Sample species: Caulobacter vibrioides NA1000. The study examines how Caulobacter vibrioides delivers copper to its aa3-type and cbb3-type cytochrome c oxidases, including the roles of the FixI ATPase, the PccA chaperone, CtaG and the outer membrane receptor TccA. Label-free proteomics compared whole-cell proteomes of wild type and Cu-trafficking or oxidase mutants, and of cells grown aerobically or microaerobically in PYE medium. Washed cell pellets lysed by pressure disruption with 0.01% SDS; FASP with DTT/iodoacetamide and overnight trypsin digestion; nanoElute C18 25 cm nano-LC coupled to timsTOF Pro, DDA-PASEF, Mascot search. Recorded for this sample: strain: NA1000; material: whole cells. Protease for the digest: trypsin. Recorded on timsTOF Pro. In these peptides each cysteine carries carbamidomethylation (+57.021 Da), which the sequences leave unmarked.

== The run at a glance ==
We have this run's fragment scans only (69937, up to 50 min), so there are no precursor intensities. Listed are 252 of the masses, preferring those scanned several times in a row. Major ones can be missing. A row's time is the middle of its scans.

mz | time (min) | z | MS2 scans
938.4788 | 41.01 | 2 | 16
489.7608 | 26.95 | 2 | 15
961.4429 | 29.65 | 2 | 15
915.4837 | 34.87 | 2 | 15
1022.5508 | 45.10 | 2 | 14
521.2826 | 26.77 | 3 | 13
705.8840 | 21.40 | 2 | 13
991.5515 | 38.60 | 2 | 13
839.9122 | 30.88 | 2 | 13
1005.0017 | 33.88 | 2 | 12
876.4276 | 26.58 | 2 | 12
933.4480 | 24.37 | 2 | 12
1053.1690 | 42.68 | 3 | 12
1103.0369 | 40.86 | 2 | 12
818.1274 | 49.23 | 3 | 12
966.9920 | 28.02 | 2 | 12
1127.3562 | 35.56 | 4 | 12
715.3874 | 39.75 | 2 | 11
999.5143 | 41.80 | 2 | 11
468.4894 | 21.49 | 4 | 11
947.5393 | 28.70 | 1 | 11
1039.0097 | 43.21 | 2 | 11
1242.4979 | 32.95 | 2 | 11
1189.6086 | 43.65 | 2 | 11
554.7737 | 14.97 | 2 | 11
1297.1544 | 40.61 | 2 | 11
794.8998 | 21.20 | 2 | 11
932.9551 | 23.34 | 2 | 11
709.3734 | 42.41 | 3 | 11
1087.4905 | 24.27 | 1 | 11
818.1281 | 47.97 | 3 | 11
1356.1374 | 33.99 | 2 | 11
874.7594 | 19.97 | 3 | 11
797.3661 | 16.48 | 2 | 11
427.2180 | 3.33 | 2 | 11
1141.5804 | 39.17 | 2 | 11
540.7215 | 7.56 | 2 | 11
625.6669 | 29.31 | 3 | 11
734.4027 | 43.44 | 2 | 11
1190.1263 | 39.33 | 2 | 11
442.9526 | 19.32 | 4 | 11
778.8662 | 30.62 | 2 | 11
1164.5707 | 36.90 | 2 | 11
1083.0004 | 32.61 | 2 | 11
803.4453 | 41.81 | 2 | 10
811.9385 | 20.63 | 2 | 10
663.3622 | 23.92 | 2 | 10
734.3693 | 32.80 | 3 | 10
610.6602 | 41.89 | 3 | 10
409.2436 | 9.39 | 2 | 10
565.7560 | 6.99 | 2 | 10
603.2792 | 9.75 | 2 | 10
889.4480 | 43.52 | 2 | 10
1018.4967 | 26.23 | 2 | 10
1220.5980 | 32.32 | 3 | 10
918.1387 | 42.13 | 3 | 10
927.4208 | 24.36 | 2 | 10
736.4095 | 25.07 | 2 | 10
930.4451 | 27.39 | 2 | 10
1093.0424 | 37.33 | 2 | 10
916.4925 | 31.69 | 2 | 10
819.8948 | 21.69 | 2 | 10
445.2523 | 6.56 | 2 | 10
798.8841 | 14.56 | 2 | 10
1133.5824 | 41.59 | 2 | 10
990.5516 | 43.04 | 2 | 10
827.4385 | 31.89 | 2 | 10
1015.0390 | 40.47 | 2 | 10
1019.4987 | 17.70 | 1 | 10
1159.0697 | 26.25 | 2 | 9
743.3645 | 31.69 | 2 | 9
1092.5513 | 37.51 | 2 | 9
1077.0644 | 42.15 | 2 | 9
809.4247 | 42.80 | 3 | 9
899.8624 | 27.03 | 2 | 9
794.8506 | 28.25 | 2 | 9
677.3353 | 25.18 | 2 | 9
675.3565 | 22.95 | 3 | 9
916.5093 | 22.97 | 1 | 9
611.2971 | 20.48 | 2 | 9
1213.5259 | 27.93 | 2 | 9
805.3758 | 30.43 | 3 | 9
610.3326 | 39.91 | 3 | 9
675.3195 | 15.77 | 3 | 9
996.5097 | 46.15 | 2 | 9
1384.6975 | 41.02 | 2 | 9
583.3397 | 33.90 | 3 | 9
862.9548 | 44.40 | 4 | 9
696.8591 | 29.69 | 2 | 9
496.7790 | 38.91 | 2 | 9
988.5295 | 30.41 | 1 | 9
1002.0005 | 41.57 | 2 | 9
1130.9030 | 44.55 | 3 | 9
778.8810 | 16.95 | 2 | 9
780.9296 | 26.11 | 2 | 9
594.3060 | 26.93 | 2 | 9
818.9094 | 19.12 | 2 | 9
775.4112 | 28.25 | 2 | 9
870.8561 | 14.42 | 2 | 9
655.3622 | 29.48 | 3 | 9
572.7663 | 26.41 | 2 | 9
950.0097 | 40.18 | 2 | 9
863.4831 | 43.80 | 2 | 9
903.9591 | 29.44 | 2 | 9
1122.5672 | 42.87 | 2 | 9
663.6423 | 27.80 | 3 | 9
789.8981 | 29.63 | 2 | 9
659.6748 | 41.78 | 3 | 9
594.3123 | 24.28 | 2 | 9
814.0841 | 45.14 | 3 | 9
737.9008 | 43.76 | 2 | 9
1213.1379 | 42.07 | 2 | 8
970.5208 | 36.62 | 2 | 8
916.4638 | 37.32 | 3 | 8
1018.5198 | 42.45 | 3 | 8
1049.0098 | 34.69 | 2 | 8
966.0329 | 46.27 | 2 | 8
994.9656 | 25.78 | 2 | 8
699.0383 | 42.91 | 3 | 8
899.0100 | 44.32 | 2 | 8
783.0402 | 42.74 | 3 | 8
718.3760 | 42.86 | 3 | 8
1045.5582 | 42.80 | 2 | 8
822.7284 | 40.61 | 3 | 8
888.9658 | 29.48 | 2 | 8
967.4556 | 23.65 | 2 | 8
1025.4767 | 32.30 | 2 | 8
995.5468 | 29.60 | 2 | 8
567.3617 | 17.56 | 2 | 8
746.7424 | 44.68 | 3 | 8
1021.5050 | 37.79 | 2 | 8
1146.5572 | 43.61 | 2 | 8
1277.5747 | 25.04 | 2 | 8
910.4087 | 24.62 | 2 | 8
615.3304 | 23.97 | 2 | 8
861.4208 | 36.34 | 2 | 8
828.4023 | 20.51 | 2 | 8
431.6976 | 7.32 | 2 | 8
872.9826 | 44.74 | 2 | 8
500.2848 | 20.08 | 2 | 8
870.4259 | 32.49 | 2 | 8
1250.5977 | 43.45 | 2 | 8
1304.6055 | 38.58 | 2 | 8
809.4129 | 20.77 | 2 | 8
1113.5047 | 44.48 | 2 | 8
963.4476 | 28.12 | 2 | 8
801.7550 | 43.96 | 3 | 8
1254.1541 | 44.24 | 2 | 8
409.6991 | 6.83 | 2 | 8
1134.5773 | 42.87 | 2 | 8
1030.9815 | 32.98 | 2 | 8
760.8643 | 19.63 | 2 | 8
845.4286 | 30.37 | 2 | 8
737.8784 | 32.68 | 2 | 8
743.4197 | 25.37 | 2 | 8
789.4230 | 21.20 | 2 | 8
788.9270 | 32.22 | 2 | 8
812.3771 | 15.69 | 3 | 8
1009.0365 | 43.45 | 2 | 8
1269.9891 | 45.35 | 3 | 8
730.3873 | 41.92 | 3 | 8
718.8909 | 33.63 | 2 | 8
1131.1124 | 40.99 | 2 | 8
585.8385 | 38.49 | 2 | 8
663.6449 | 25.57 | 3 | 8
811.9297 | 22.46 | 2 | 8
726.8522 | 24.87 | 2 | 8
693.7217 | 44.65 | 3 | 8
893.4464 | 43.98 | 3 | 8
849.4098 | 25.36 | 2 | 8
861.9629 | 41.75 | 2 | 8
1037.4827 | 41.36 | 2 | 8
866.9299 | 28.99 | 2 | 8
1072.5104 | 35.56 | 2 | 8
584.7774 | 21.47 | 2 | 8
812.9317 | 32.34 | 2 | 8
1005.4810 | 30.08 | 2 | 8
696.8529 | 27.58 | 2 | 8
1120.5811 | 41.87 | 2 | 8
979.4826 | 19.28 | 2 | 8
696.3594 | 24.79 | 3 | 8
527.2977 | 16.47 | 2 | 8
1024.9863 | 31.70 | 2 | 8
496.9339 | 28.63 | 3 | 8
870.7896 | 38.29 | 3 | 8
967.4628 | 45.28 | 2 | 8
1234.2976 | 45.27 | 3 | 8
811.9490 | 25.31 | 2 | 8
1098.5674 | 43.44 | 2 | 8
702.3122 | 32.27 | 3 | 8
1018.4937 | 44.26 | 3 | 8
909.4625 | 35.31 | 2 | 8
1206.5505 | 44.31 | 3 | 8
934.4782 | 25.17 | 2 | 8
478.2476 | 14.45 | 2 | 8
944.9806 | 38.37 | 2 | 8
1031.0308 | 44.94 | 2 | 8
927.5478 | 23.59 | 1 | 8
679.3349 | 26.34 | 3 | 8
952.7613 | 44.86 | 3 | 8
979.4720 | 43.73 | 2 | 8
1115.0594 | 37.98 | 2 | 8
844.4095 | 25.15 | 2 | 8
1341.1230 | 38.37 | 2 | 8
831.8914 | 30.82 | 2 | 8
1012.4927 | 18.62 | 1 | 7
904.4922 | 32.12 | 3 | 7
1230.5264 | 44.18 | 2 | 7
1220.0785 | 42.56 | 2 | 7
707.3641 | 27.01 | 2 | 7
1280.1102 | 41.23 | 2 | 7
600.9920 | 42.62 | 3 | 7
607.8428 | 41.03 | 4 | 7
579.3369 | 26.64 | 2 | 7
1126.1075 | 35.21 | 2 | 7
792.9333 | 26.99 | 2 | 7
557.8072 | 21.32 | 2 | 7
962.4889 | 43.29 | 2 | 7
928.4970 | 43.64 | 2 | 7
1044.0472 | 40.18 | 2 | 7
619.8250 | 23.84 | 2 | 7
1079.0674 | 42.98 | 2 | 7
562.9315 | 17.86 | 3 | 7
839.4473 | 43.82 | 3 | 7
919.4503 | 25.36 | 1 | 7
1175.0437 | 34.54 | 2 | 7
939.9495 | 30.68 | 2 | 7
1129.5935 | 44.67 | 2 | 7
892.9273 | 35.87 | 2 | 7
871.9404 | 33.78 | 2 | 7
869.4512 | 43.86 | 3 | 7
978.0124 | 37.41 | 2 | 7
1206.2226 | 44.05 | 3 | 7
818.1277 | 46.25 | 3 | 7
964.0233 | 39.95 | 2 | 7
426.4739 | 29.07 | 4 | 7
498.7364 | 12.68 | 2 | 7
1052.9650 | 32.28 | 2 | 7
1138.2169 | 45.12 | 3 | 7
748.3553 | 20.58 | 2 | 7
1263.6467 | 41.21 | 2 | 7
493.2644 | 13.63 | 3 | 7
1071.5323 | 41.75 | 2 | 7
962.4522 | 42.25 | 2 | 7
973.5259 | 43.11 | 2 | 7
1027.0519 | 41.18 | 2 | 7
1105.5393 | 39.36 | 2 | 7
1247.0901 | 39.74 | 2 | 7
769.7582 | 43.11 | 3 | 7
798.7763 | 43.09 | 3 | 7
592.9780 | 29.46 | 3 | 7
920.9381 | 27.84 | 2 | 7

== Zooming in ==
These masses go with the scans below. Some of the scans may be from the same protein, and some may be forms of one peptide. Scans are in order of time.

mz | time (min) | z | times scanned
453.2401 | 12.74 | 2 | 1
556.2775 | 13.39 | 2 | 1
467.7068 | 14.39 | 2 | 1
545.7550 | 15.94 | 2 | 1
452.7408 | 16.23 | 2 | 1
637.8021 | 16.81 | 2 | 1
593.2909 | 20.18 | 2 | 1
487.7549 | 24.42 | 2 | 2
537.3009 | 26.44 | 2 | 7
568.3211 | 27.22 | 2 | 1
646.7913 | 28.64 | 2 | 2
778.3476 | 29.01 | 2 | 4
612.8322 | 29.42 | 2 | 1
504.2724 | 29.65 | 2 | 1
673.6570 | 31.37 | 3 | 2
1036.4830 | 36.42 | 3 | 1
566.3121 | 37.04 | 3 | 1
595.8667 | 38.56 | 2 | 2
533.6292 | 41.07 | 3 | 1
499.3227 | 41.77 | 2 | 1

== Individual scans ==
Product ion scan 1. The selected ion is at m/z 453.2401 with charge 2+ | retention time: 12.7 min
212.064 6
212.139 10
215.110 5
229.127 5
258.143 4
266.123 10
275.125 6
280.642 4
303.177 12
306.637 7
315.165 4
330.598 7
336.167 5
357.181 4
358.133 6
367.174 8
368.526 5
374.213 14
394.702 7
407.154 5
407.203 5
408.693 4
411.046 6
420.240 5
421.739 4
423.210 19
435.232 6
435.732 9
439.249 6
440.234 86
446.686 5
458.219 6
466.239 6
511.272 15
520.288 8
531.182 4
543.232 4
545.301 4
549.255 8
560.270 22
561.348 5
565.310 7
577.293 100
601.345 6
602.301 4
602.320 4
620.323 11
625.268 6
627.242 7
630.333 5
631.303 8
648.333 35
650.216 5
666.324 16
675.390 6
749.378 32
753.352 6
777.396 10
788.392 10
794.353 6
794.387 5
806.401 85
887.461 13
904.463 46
Fragment matches:
- y2 +QR, 303.18
- y3 +H, 440.23
- y4 +H, 577.29
- y5 +A, 648.33
- y6 +T, 749.38
- y7 +G, 806.40
- b3 +VGT, 258.14
- b5 +AH, 466.24
- y3-17, 423.21
- y4-17, 560.27
- y5-17, 631.30
- y7-18, 788.39
- y7-18(2+), 394.70
- internal-HQ, 266.12
- internal-HH, 275.13
- internal-GTAH, 367.17
Putative peptide: VGTAHHQR (confident)
From: DNA 3'-5' helicase (uvrD, A0A0H3C7U0)

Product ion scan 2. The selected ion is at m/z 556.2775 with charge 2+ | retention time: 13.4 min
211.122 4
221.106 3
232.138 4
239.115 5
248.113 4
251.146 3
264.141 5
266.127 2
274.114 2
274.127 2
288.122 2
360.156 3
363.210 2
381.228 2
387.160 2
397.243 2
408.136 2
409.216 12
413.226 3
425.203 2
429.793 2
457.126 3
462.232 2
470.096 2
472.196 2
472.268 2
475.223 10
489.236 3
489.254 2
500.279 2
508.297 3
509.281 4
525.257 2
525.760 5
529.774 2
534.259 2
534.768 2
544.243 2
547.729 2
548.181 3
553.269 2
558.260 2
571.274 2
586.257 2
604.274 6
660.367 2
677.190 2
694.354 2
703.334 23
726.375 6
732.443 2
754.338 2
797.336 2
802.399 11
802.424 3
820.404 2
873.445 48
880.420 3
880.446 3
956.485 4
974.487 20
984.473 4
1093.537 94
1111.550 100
Fragment matches:
- y2 +GR, 232.14
- y5 +GAD, 475.22
- y6 +E, 604.27
- y7 +V, 703.33
- y8 +V, 802.40
- y9 +A, 873.45
- y10 +T, 974.49
- b2 +HT, 239.12
- b4 +AV, 409.22
- b5 +V, 508.30
- b7 +EG, 694.35
- b9 +AD, 880.42
- y6-18, 586.26
- y10-18, 956.49
- b2-18, 221.11
- a2, 211.12
- p, 1111.55
Putative peptide: HTAVVEGADGR (confident)
From: Peptidase family S41 protein (CCNA_00686, A0A0H3C4D5)

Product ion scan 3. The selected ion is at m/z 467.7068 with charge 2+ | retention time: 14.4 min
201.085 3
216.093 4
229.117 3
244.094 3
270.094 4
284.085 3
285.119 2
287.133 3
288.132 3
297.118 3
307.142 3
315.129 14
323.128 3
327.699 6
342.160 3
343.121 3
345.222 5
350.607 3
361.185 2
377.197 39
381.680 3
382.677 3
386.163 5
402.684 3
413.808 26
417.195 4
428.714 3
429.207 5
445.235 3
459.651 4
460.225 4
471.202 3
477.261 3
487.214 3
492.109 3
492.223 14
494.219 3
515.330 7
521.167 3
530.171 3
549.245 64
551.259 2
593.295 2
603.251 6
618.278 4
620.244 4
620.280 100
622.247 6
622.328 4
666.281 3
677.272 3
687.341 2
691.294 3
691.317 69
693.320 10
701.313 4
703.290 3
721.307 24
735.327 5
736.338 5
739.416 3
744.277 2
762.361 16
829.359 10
Fragment matches:
- y3 +AMR, 377.20
- y4 +D, 492.22
- y5 +G, 549.25
- y6 +A, 620.28
- y7 +A, 691.32
- y8 +A, 762.36
- y8(2+), 381.68
- b3 +DGA, 244.09
- b4 +A, 315.13
- b5 +A, 386.16
- y6-17, 603.25
- b4-18, 297.12
- a4, 287.13
Putative peptide: DGAAAGDAMR (confident)
From: RNA polymerase EcfG family sigma factor sigT (sigT, A0A0H3CDS0)

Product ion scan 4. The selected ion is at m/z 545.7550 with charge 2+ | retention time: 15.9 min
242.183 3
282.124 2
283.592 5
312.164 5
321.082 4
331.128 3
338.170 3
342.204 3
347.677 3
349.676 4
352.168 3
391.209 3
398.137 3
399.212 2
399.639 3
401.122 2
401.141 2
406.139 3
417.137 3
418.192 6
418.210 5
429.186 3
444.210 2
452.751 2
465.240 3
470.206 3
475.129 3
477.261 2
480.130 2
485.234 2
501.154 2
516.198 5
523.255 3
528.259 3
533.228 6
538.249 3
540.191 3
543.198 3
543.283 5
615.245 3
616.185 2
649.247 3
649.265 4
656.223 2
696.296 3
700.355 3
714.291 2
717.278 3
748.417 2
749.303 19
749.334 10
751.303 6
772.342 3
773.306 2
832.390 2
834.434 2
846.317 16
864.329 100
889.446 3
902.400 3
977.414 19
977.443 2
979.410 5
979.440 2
Fragment matches:
- y4, 533.23
- y6 +TD, 749.30
- y7 +D, 864.33
- y8 +I, 977.41
- b3 +IID, 342.20
- y4-17, 516.20
- y7-18, 846.32
Putative peptide: IIDTDDNER (confident)
From: DNA 3'-5' helicase (uvrD, A0A0H3C7U0)

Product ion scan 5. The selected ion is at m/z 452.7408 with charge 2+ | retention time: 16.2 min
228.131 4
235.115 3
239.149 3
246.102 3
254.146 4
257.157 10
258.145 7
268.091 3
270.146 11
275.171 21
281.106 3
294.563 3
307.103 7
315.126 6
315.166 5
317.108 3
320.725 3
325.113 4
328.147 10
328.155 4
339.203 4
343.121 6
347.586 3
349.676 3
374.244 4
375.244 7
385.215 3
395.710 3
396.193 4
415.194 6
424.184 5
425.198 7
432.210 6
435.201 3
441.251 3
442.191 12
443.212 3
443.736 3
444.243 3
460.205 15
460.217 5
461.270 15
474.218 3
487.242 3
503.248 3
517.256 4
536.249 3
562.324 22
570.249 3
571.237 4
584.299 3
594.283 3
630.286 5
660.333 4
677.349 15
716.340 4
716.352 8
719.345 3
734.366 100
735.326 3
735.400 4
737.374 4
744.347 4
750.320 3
Fragment matches:
- y2 +QK, 275.17
- y3 +V, 374.24
- y4 +S, 461.27
- y5 +T, 562.32
- y6 +D, 677.35
- y7 +G, 734.37
- b3 +GIG, 228.13
- y2-17, 258.15
- y4-17, 444.24
- y6-17, 660.33
- y7-18, 716.35
- p-18(2+), 443.74
- internal-SVQ, 315.17
Putative peptide: GIGDTSVQK (confident)
From: DNA 3'-5' helicase (uvrD, A0A0H3C7U0)

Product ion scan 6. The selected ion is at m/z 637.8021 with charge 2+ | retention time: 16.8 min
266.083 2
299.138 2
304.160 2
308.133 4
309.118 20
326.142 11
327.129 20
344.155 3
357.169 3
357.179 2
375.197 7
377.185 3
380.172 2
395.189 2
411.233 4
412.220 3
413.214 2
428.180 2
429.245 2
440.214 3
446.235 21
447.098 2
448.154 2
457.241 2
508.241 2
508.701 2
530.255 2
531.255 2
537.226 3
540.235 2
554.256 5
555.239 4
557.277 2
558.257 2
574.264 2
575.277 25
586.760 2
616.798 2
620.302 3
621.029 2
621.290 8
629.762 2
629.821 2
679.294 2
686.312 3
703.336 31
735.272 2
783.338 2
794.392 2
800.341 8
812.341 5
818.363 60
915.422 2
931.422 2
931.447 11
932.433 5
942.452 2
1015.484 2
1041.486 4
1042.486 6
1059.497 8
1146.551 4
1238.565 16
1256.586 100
Fragment matches:
- y2 +ER, 304.16
- y3 +A, 375.20
- y4 +A, 446.24
- y5 +E, 575.28
- y6 +Q, 703.34
- y7 +D, 818.36
- y8 +L, 931.45
- y9 +Q, 1059.50
- y9(2+), 530.26
- b3 +QSQ, 344.16
- b4 +L, 457.24
- y5-17, 558.26
- y6-17, 686.31
- y9-18, 1041.49
- y9-17, 1042.49
- b3-18, 326.14
- b3-17, 327.13
- b4-17, 440.21
- b5-18, 554.26
- b5-17, 555.24
- b7-17, 812.34
- a4, 429.25
Putative peptide: QSQLDQEAAER (confident)
From: RNA polymerase EcfG family sigma factor sigT (sigT, A0A0H3CDS0)

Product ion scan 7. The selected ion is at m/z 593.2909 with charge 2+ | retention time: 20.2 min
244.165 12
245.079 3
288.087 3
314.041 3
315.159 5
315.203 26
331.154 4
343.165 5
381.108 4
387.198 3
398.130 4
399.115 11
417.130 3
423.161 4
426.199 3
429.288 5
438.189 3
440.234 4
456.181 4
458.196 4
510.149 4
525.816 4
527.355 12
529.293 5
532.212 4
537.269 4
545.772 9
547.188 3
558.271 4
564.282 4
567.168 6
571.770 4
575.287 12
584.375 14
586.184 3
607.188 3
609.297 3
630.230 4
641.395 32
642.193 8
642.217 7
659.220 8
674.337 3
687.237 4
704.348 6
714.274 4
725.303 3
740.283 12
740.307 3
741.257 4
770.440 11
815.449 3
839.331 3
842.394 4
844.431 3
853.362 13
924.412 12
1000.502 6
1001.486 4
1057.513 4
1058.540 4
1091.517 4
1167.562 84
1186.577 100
Fragment matches:
- y2 +PK, 244.17
- y3 +A, 315.20
- y5 +VI, 527.36
- y6 +G, 584.38
- y7 +G, 641.40
- y8 +E, 770.44
- y10 +DD, 1000.50
- y11 +G, 1057.51
- b7, 659.22
- b4-18, 398.13
- b4-17, 399.12
- b7-17, 642.19
- b8-18, 740.28
- b8-17, 741.26
- b9-18, 853.36
- b10-18, 924.41
Putative peptide: QGDDEGGVIAPK (confident)
From: Peptidase family S41 protein (CCNA_00686, A0A0H3C4D5)

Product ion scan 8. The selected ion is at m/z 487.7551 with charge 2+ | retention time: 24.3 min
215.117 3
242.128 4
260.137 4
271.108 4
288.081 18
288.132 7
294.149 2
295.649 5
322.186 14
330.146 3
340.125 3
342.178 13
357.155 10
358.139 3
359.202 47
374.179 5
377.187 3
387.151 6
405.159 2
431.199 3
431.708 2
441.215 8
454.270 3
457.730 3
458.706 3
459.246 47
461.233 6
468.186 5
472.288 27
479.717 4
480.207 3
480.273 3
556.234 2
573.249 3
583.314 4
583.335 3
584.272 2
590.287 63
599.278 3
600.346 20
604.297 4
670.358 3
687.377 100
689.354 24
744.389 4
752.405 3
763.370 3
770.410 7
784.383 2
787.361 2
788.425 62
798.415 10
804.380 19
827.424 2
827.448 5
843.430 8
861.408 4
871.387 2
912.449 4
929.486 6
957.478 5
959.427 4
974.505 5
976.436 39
Fragment matches:
- y3 +PSR, 359.20
- y4 +L, 472.29
- y5 +Q, 600.35
- y6 +S, 687.38
- y7 +T, 788.43
- b2 +WT, 288.13
- y3-17, 342.18
- y5-17, 583.31
- y6-17, 670.36
- y7-18, 770.41
- b3-18, 357.16
- b5-17, 599.28
- a2, 260.14
- p, 974.51
Putative peptide: WTSQLPSR (confident)
From: DNA 3'-5' helicase (uvrD, A0A0H3C7U0)
Likely co-fragmented peptide: DGDVMHFR, charge 2, m/z 488.72; its peaks: b3 288.08, y2 322.19, b4 387.15, y3 459.25, y4 590.29, y5 689.35, y6 804.38, y7 861.41

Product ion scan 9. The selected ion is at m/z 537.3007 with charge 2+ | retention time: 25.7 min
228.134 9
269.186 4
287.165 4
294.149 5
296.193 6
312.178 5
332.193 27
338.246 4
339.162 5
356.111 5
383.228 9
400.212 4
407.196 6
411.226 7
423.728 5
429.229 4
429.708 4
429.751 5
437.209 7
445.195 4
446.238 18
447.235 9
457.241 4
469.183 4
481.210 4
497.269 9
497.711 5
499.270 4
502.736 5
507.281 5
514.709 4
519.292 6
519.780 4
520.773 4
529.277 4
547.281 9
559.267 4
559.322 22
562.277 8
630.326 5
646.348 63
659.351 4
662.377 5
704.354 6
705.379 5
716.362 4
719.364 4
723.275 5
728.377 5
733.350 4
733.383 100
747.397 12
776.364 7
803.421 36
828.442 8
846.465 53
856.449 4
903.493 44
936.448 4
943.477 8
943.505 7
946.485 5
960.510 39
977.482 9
Fragment matches:
- y4, 446.24
- y6 +TV, 646.35
- y7 +S, 733.38
- y8 +I, 846.47
- y9 +G, 903.49
- y10 +G, 960.51
- b3 +LGG, 228.13
- b9, 828.44
- y7-17, 716.36
- y10-17, 943.48
Putative peptide: LGGISTVEAAR (confident)
From: DNA 3'-5' helicase (uvrD, A0A0H3C7U0)

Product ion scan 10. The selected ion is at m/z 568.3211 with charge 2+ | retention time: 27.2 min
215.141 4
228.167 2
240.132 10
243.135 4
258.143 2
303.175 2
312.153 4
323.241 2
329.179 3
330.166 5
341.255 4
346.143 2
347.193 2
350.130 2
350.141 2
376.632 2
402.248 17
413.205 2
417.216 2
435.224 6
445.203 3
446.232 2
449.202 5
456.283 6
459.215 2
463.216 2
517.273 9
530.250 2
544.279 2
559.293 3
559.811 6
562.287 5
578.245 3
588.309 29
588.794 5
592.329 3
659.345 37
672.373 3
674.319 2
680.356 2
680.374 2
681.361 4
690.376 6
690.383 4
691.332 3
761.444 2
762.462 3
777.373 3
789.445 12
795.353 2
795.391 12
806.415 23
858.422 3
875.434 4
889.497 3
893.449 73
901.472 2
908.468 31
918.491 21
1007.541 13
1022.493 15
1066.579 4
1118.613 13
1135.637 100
Fragment matches:
- y3 +EKA, 347.19
- y6 +SFV, 680.36
- y7 +D, 795.39
- y8 +I, 908.47
- y9 +V, 1007.54
- b2 +KV, 228.17
- b3 +I, 341.26
- b4 +D, 456.28
- b6 +SF, 690.38
- b7 +V, 789.45
- b8 +E, 918.49
- y3-18, 329.18
- y3-17, 330.17
- y7-18, 777.37
- y8-17(2+), 446.23
- b3-18, 323.24
- b6-18, 672.37
- b8-17, 901.47
- p-17(2+), 559.81
- p, 1135.64
- internal-DSFV, 449.20
- internal-IDSF, 463.22
Putative peptide: KVIDSFVEKA (confident)
From: DNA 3'-5' helicase (uvrD, A0A0H3C7U0)
Likely co-fragmented peptide: IESFAADVQR, charge 2, m/z 568.29; its peaks: b2 243.14, y2 303.18, y3 402.25, y4 517.27, y5 588.31, y6 659.35, y7 806.42, y8 893.45, y9 1022.49

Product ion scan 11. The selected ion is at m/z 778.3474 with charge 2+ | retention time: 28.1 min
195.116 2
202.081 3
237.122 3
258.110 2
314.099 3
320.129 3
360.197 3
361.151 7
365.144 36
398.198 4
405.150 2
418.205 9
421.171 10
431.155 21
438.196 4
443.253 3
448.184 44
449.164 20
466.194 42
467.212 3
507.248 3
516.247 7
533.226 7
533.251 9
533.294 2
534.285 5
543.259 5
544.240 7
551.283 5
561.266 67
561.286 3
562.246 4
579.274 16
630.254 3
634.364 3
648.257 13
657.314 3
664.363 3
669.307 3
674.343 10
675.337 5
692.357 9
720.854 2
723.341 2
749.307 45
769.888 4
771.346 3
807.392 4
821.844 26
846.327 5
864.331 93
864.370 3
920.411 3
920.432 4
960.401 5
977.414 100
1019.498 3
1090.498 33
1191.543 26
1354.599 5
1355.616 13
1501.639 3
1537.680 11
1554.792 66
Relative to scan 4, the neutral mass is about 465.18 Da heavier. The peaks in common include scan 4's y4, y6, y7 and y8. Moved by the same mass: that scan's b3 to 807.39 (b7 here).
Fragment matches:
- y3 +NER, 418.21
- y4 +D, 533.23
- y5 +D, 648.26
- y6 +T, 749.31
- y7 +D, 864.33
- y8 +I, 977.41
- y9 +I, 1090.50
- y10 +T, 1191.54
- y11 +Y, 1354.60
- b2 +SN, 202.08
- b3 +Y, 365.14
- b4 +T, 466.19
- b5 +I, 579.27
- b6 +I, 692.36
- b7 +D, 807.39
- y5-18, 630.25
- y7-18, 846.33
- y8-17, 960.40
- y11-17(2+), 669.31
- b4-18, 448.18
- b4-17, 449.16
- b5-18, 561.27
- b5-17, 562.25
- b6-18, 674.34
- b6-17, 675.34
- a4, 438.20
- a5, 551.28
- a6, 664.36
Putative peptide: SNYTIIDTDDNER (confident)
From: DNA 3'-5' helicase (uvrD, A0A0H3C7U0)

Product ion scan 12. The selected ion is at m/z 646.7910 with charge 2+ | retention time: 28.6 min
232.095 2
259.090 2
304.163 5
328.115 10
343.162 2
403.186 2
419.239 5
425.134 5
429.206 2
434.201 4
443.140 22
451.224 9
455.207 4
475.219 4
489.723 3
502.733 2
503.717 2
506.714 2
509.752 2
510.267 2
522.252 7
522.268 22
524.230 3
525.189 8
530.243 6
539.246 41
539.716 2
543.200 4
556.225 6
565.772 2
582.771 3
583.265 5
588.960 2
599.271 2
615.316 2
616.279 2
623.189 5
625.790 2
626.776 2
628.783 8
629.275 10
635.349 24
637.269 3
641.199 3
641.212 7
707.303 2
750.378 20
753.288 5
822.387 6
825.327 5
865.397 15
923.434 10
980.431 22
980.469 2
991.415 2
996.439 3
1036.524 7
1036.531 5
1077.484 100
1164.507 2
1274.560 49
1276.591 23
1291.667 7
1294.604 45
Fragment matches:
- y2 +ER, 304.16
- y3 +F, 451.22
- y4 +A, 522.27
- y5 +L, 635.35
- y6 +D, 750.38
- y7 +D, 865.40
- y8 +D, 980.43
- y9 +P, 1077.48
- y9(2+), 539.25
- y10 +S, 1164.51
- y10(2+), 582.77
- b5, 543.20
- y3-17, 434.20
- y9-18(2+), 530.24
- b5-18, 525.19
- b6-17, 641.20
- b8-17, 825.33
- internal-PDD, 328.12
- internal-PDDD, 443.14
- internal-PDDDL, 556.23
Putative peptide: QSPDDDLAFER (confident)
From: DNA 3'-5' helicase (uvrD, A0A0H3C7U0)

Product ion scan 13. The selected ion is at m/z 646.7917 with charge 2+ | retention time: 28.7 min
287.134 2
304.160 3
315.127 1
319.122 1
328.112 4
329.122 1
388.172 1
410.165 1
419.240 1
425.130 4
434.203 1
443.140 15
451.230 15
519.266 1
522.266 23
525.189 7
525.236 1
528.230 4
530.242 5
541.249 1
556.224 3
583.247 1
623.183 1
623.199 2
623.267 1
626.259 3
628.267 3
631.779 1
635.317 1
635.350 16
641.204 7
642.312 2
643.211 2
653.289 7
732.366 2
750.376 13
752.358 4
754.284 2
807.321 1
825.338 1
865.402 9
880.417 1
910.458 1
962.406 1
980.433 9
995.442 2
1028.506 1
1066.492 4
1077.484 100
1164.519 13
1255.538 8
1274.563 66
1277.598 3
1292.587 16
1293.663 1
Same precursor as scan 12 and at about the same time. The peaks in common include that scan's y3, y4, y5, y6, y7, y8, y9 and y10.
Fragment matches:
- y2 +ER, 304.16
- y3 +F, 451.23
- y4 +A, 522.27
- y5 +L, 635.35
- y6 +D, 750.38
- y7 +D, 865.40
- y8 +D, 980.43
- y9 +P, 1077.48
- y10 +S, 1164.52
- y2-17, 287.13
- y3-17, 434.20
- y6-18, 732.37
- y9-18(2+), 530.24
- b4-18, 410.17
- b5-18, 525.19
- b6-17, 641.20
- b7-17, 754.28
- internal-PDD, 328.11
- internal-PDDD, 443.14
- internal-PDDDL, 556.22
Putative peptide: QSPDDDLAFER (confident)
From: DNA 3'-5' helicase (uvrD, A0A0H3C7U0)

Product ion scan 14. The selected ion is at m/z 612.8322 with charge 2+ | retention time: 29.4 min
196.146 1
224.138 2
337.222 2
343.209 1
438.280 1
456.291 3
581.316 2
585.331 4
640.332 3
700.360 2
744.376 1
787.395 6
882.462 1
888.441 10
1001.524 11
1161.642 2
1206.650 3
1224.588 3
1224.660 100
Fragment matches: -
Putative peptide: no peptide assigned

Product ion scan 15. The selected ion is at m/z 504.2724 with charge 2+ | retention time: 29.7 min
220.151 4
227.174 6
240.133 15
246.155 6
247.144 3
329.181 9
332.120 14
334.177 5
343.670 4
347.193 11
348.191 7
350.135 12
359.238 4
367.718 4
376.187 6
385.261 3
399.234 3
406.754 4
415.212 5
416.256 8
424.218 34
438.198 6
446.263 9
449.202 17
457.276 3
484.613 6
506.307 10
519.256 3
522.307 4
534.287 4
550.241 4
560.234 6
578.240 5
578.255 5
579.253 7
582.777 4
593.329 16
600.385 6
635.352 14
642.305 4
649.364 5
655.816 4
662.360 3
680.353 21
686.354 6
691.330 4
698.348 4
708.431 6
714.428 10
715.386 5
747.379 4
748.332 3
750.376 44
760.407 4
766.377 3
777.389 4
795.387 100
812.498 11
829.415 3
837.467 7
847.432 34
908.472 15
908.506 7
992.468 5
Compared with scan 10, this peptide measures about 128.10 Da lighter. Recurring here: scan 10's y3, y6, y7 and y8.
Fragment matches:
- y3 +EKA, 347.19
- y4 +V, 446.26
- y5 +F, 593.33
- y6 +S, 680.35
- y7 +D, 795.39
- y8 +I, 908.47
- y3-18, 329.18
- internal-SFV, 334.18
- internal-DSF, 350.14
- internal-FVE, 376.19
- internal-DSFV, 449.20
Putative peptide: VIDSFVEKA (confident)
From: DNA 3'-5' helicase (uvrD, A0A0H3C7U0)

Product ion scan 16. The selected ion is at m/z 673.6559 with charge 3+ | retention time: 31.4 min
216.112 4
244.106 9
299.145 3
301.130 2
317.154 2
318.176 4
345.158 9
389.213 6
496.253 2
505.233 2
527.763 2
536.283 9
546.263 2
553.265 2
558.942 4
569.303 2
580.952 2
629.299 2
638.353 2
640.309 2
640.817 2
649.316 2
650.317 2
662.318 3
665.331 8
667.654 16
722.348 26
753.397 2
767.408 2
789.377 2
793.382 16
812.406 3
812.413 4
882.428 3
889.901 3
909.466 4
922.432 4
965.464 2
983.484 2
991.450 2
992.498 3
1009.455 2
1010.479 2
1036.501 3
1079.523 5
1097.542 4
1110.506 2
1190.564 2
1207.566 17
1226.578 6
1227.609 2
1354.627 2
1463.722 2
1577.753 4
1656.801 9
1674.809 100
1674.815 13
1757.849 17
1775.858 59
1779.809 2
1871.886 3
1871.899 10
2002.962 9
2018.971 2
Fragment matches:
- y3 +NGK, 318.18
- y4 +A, 389.21
- y5 +F, 536.28
- y6 +E, 665.33
- y7 +G, 722.35
- y8 +A, 793.38
- y9 +E, 922.43
- y10 +S, 1009.46
- y10(2+), 505.23
- y11 +T, 1110.51
- y12 +P, 1207.57
- y15 +DRV, 1577.75
- y15(2+), 789.38
- y16 +P, 1674.81
- y16(3+), 558.94
- y17 +T, 1775.86
- b2 +GW, 244.11
- b3 +T, 345.16
- b7, 812.41
- b8 +P, 909.47
- b10 +TS, 1097.54
- b11 +E, 1226.58
- b12(2+) +A, 649.32
- b13 +G, 1354.63
- y10-18, 991.45
- y16-18, 1656.80
- y17-18, 1757.85
- b9-18, 992.50
- b10-18, 1079.52
- b12-18(2+), 640.31
- a2, 216.11
- p-18(3+), 667.65
Putative peptide: GWTPDRVPTSEAGEFANGK (confident)
From: DNA 3'-5' helicase (uvrD, A0A0H3C7U0)

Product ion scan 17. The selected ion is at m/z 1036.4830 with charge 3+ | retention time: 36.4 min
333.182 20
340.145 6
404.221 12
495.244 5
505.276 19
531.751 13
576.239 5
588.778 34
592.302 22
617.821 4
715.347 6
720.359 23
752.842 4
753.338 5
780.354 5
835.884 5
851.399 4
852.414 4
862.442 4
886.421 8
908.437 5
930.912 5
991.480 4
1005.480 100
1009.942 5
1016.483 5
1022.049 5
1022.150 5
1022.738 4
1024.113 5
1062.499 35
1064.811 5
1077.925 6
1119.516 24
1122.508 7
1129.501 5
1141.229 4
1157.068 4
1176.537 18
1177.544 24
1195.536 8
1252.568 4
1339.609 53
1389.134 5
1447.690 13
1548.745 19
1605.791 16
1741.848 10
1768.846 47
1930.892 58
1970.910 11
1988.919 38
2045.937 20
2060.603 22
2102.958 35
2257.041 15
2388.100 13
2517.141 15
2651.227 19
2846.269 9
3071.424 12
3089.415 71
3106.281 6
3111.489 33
Fragment matches:
- y3 +ASR, 333.18
- y4 +A, 404.22
- y5 +T, 505.28
- y6 +S, 592.30
- y7 +Q, 720.36
- y8 +M, 851.40
- y9 +G, 908.44
- y10 +P, 1005.48
- y11 +G, 1062.50
- y11(2+), 531.75
- y12 +G, 1119.52
- y13 +G, 1176.54
- y13(2+), 588.78
- y14 +Y, 1339.61
- y16(2+) +GY, 780.35
- y21(2+), 1009.94
- y27, 2651.23
- b14, 1447.69
- b15 +T, 1548.75
- b16 +G, 1605.79
- b17 +Y, 1768.85
- b19 +YG, 1988.92
- b20 +G, 2045.94
- b21 +G, 2102.96
- b23 +PG, 2257.04
- b24 +M, 2388.10
- b29, 2846.27
- b14-18(2+), 715.35
- b19-18, 1970.91
- y13 M+1, 1177.54
Putative peptide: VDELPIAHVDAASETGYYGGGPGMQSTAASR (confident)
From: DNA 3'-5' helicase (uvrD, A0A0H3C7U0)

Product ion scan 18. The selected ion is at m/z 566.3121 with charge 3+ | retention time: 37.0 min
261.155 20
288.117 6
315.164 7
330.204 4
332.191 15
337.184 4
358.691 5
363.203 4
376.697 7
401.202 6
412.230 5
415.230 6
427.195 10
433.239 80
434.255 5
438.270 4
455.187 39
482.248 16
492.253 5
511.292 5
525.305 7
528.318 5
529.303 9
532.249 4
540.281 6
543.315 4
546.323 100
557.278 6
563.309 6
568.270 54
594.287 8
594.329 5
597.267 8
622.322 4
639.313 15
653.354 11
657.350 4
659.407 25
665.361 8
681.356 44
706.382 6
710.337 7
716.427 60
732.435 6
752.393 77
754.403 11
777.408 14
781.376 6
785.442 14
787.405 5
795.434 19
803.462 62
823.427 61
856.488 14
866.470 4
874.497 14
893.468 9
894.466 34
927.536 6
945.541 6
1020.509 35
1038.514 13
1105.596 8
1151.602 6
Fragment matches:
- y2 +NK, 261.16
- y3 +A, 332.19
- y4 +T, 433.24
- y5 +I, 546.32
- y6 +L, 659.41
- y6(2+), 330.20
- y7 +G, 716.43
- y8 +S, 803.46
- y9 +A, 874.50
- y10 +A, 945.54
- b4, 455.19
- b5 +I, 568.27
- b6 +L, 681.36
- b7 +A, 752.39
- b7(2+), 376.70
- b8 +A, 823.43
- b9 +A, 894.47
- b11 +SG, 1038.51
- b12 +L, 1151.60
- y3-17, 315.16
- y4-18, 415.23
- y5-18, 528.32
- y8-18, 785.44
- y9-18, 856.49
- b10-18(2+), 482.25
- b11-18, 1020.51
- a4, 427.20
- a8, 795.43
- a9, 866.47
Putative peptide: STEHILAAASGLITANK (confident)
From: DNA 3'-5' helicase (uvrD, A0A0H3C7U0)

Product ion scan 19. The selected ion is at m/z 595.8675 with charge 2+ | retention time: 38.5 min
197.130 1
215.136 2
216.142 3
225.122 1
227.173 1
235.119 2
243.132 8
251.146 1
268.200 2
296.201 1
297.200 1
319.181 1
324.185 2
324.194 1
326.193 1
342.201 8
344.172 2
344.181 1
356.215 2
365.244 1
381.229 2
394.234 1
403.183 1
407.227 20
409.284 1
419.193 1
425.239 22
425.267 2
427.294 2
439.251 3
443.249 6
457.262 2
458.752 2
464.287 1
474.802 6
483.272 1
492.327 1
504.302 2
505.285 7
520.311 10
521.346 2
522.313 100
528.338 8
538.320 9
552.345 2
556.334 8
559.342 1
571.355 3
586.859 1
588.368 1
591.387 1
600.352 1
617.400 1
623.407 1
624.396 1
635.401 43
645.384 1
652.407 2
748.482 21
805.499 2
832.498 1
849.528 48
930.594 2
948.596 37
Fragment matches:
- y4, 522.31
- y5 +I, 635.40
- y6 +L, 748.48
- y7 +T, 849.53
- y8 +V, 948.60
- y8(2+), 474.80
- b2 +EL, 243.13
- b3 +V, 342.20
- b4 +T, 443.25
- b5 +L, 556.33
- y4-18, 504.30
- y4-17, 505.29
- y7-17, 832.50
- y8-18, 930.59
- b2-18, 225.12
- b3-18, 324.19
- b4-18, 425.24
- b5-18, 538.32
- a2, 215.14
- a5, 528.34
- p-18(2+), 586.86
- internal-LI, 227.17
- internal-PH, 235.12
Putative peptide: ELVTLIPHLR (confident)
From: RNA polymerase EcfG family sigma factor sigT (sigT, A0A0H3CDS0)

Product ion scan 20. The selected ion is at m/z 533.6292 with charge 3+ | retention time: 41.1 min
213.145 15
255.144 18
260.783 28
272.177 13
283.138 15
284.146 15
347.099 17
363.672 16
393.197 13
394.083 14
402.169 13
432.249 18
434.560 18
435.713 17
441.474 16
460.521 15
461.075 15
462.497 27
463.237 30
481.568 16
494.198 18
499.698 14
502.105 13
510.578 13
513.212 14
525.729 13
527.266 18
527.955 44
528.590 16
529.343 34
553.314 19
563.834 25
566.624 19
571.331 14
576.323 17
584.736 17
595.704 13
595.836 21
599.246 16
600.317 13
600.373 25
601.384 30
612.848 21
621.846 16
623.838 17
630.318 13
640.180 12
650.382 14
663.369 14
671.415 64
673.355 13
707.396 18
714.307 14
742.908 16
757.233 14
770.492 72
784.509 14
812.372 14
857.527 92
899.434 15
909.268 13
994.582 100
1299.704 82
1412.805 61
Fragment matches:
- y4, 529.34
- y5 +A, 600.37
- y6 +A, 671.42
- y7 +V, 770.49
- y8 +S, 857.53
- y9 +H, 994.58
- y10(2+) +F, 571.33
- y11(2+) +T, 621.85
- y12 +G, 1299.70
- y13 +L, 1412.81
- y11-18(2+), 612.85
- a2, 272.18
- p-17(3+), 527.96
Putative peptide: WLGTFHSVAAQILR (confident)
From: DNA 3'-5' helicase (uvrD, A0A0H3C7U0)

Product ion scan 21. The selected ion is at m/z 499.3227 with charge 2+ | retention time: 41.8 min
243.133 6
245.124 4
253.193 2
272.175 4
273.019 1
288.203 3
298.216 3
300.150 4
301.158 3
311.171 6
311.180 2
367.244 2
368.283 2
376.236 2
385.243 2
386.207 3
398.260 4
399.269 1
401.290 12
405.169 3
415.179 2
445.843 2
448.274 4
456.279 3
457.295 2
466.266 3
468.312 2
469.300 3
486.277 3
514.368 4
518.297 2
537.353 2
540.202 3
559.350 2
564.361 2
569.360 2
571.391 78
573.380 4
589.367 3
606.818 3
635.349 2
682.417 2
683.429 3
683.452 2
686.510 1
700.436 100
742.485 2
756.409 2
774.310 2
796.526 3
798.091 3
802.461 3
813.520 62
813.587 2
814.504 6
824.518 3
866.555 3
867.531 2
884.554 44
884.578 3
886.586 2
Fragment matches:
- y2 +IR, 288.20
- y3 +I, 401.29
- y4 +L, 514.37
- y5 +G, 571.39
- y6 +E, 700.44
- y7 +L, 813.52
- y8 +A, 884.55
- b3 +LAL, 298.22
- y6-18, 682.42
- y7-18(2+), 398.26
- y8-18, 866.56
- y8-17, 867.53
- b5-18, 466.27
- internal-LE, 243.13
Putative peptide: LALEGLIIR (confident)
From: GntR-family transcriptional regulator (CCNA_02744, A0A0H3CAL5)

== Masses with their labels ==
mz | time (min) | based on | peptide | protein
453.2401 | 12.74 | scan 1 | VGTAHHQR | uvrD
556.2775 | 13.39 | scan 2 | HTAVVEGADGR | Peptidase family S41 protein (A0A0H3C4D5)
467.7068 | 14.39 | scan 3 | DGAAAGDAMR | sigT
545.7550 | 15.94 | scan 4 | IIDTDDNER | uvrD
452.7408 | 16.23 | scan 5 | GIGDTSVQK | uvrD
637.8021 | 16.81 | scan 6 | QSQLDQEAAER | sigT
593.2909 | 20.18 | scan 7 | QGDDEGGVIAPK | Peptidase family S41 protein (A0A0H3C4D5)
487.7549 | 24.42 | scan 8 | WTSQLPSR | uvrD
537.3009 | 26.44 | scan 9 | LGGISTVEAAR | uvrD
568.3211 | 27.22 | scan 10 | KVIDSFVEKA | uvrD
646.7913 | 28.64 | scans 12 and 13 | QSPDDDLAFER | uvrD
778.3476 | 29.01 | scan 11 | SNYTIIDTDDNER | uvrD
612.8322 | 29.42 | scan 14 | no label | -
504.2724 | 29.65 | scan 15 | VIDSFVEKA | uvrD
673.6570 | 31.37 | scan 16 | GWTPDRVPTSEAGEFANGK | uvrD
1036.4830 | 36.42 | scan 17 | VDELPIAHVDAASETGYYGGGPGMQSTAASR | uvrD
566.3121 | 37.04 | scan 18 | STEHILAAASGLITANK | uvrD
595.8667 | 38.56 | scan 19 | ELVTLIPHLR | sigT
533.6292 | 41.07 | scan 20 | WLGTFHSVAAQILR | uvrD
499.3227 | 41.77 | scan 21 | LALEGLIIR | GntR-family transcriptional regulator (A0A0H3CAL5)

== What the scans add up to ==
- Scans 1, 4, 5, 8, 9, 10, 11, 12, 13, 15, 16, 17, 18 and 20: 13 peptides of DNA 3'-5' helicase (uvrD, A0A0H3C7U0). These scans cover residues 120-133, 143-155, 187-205, 321-337, 435-445, 453-461, 468-478, 508-515, 652-659, 661-691 and 796-805 of its 805 residues.
- Scans 2 and 7: 2 peptides of Peptidase family S41 protein (CCNA_00686, A0A0H3C4D5). These scans cover residues 199-209 and 358-369 of its 477 residues.
- Scans 3, 6 and 19: 3 peptides of RNA polymerase EcfG family sigma factor sigT (sigT, A0A0H3CDS0). These scans cover residues 22-31, 90-100 and 179-188 of its 201 residues.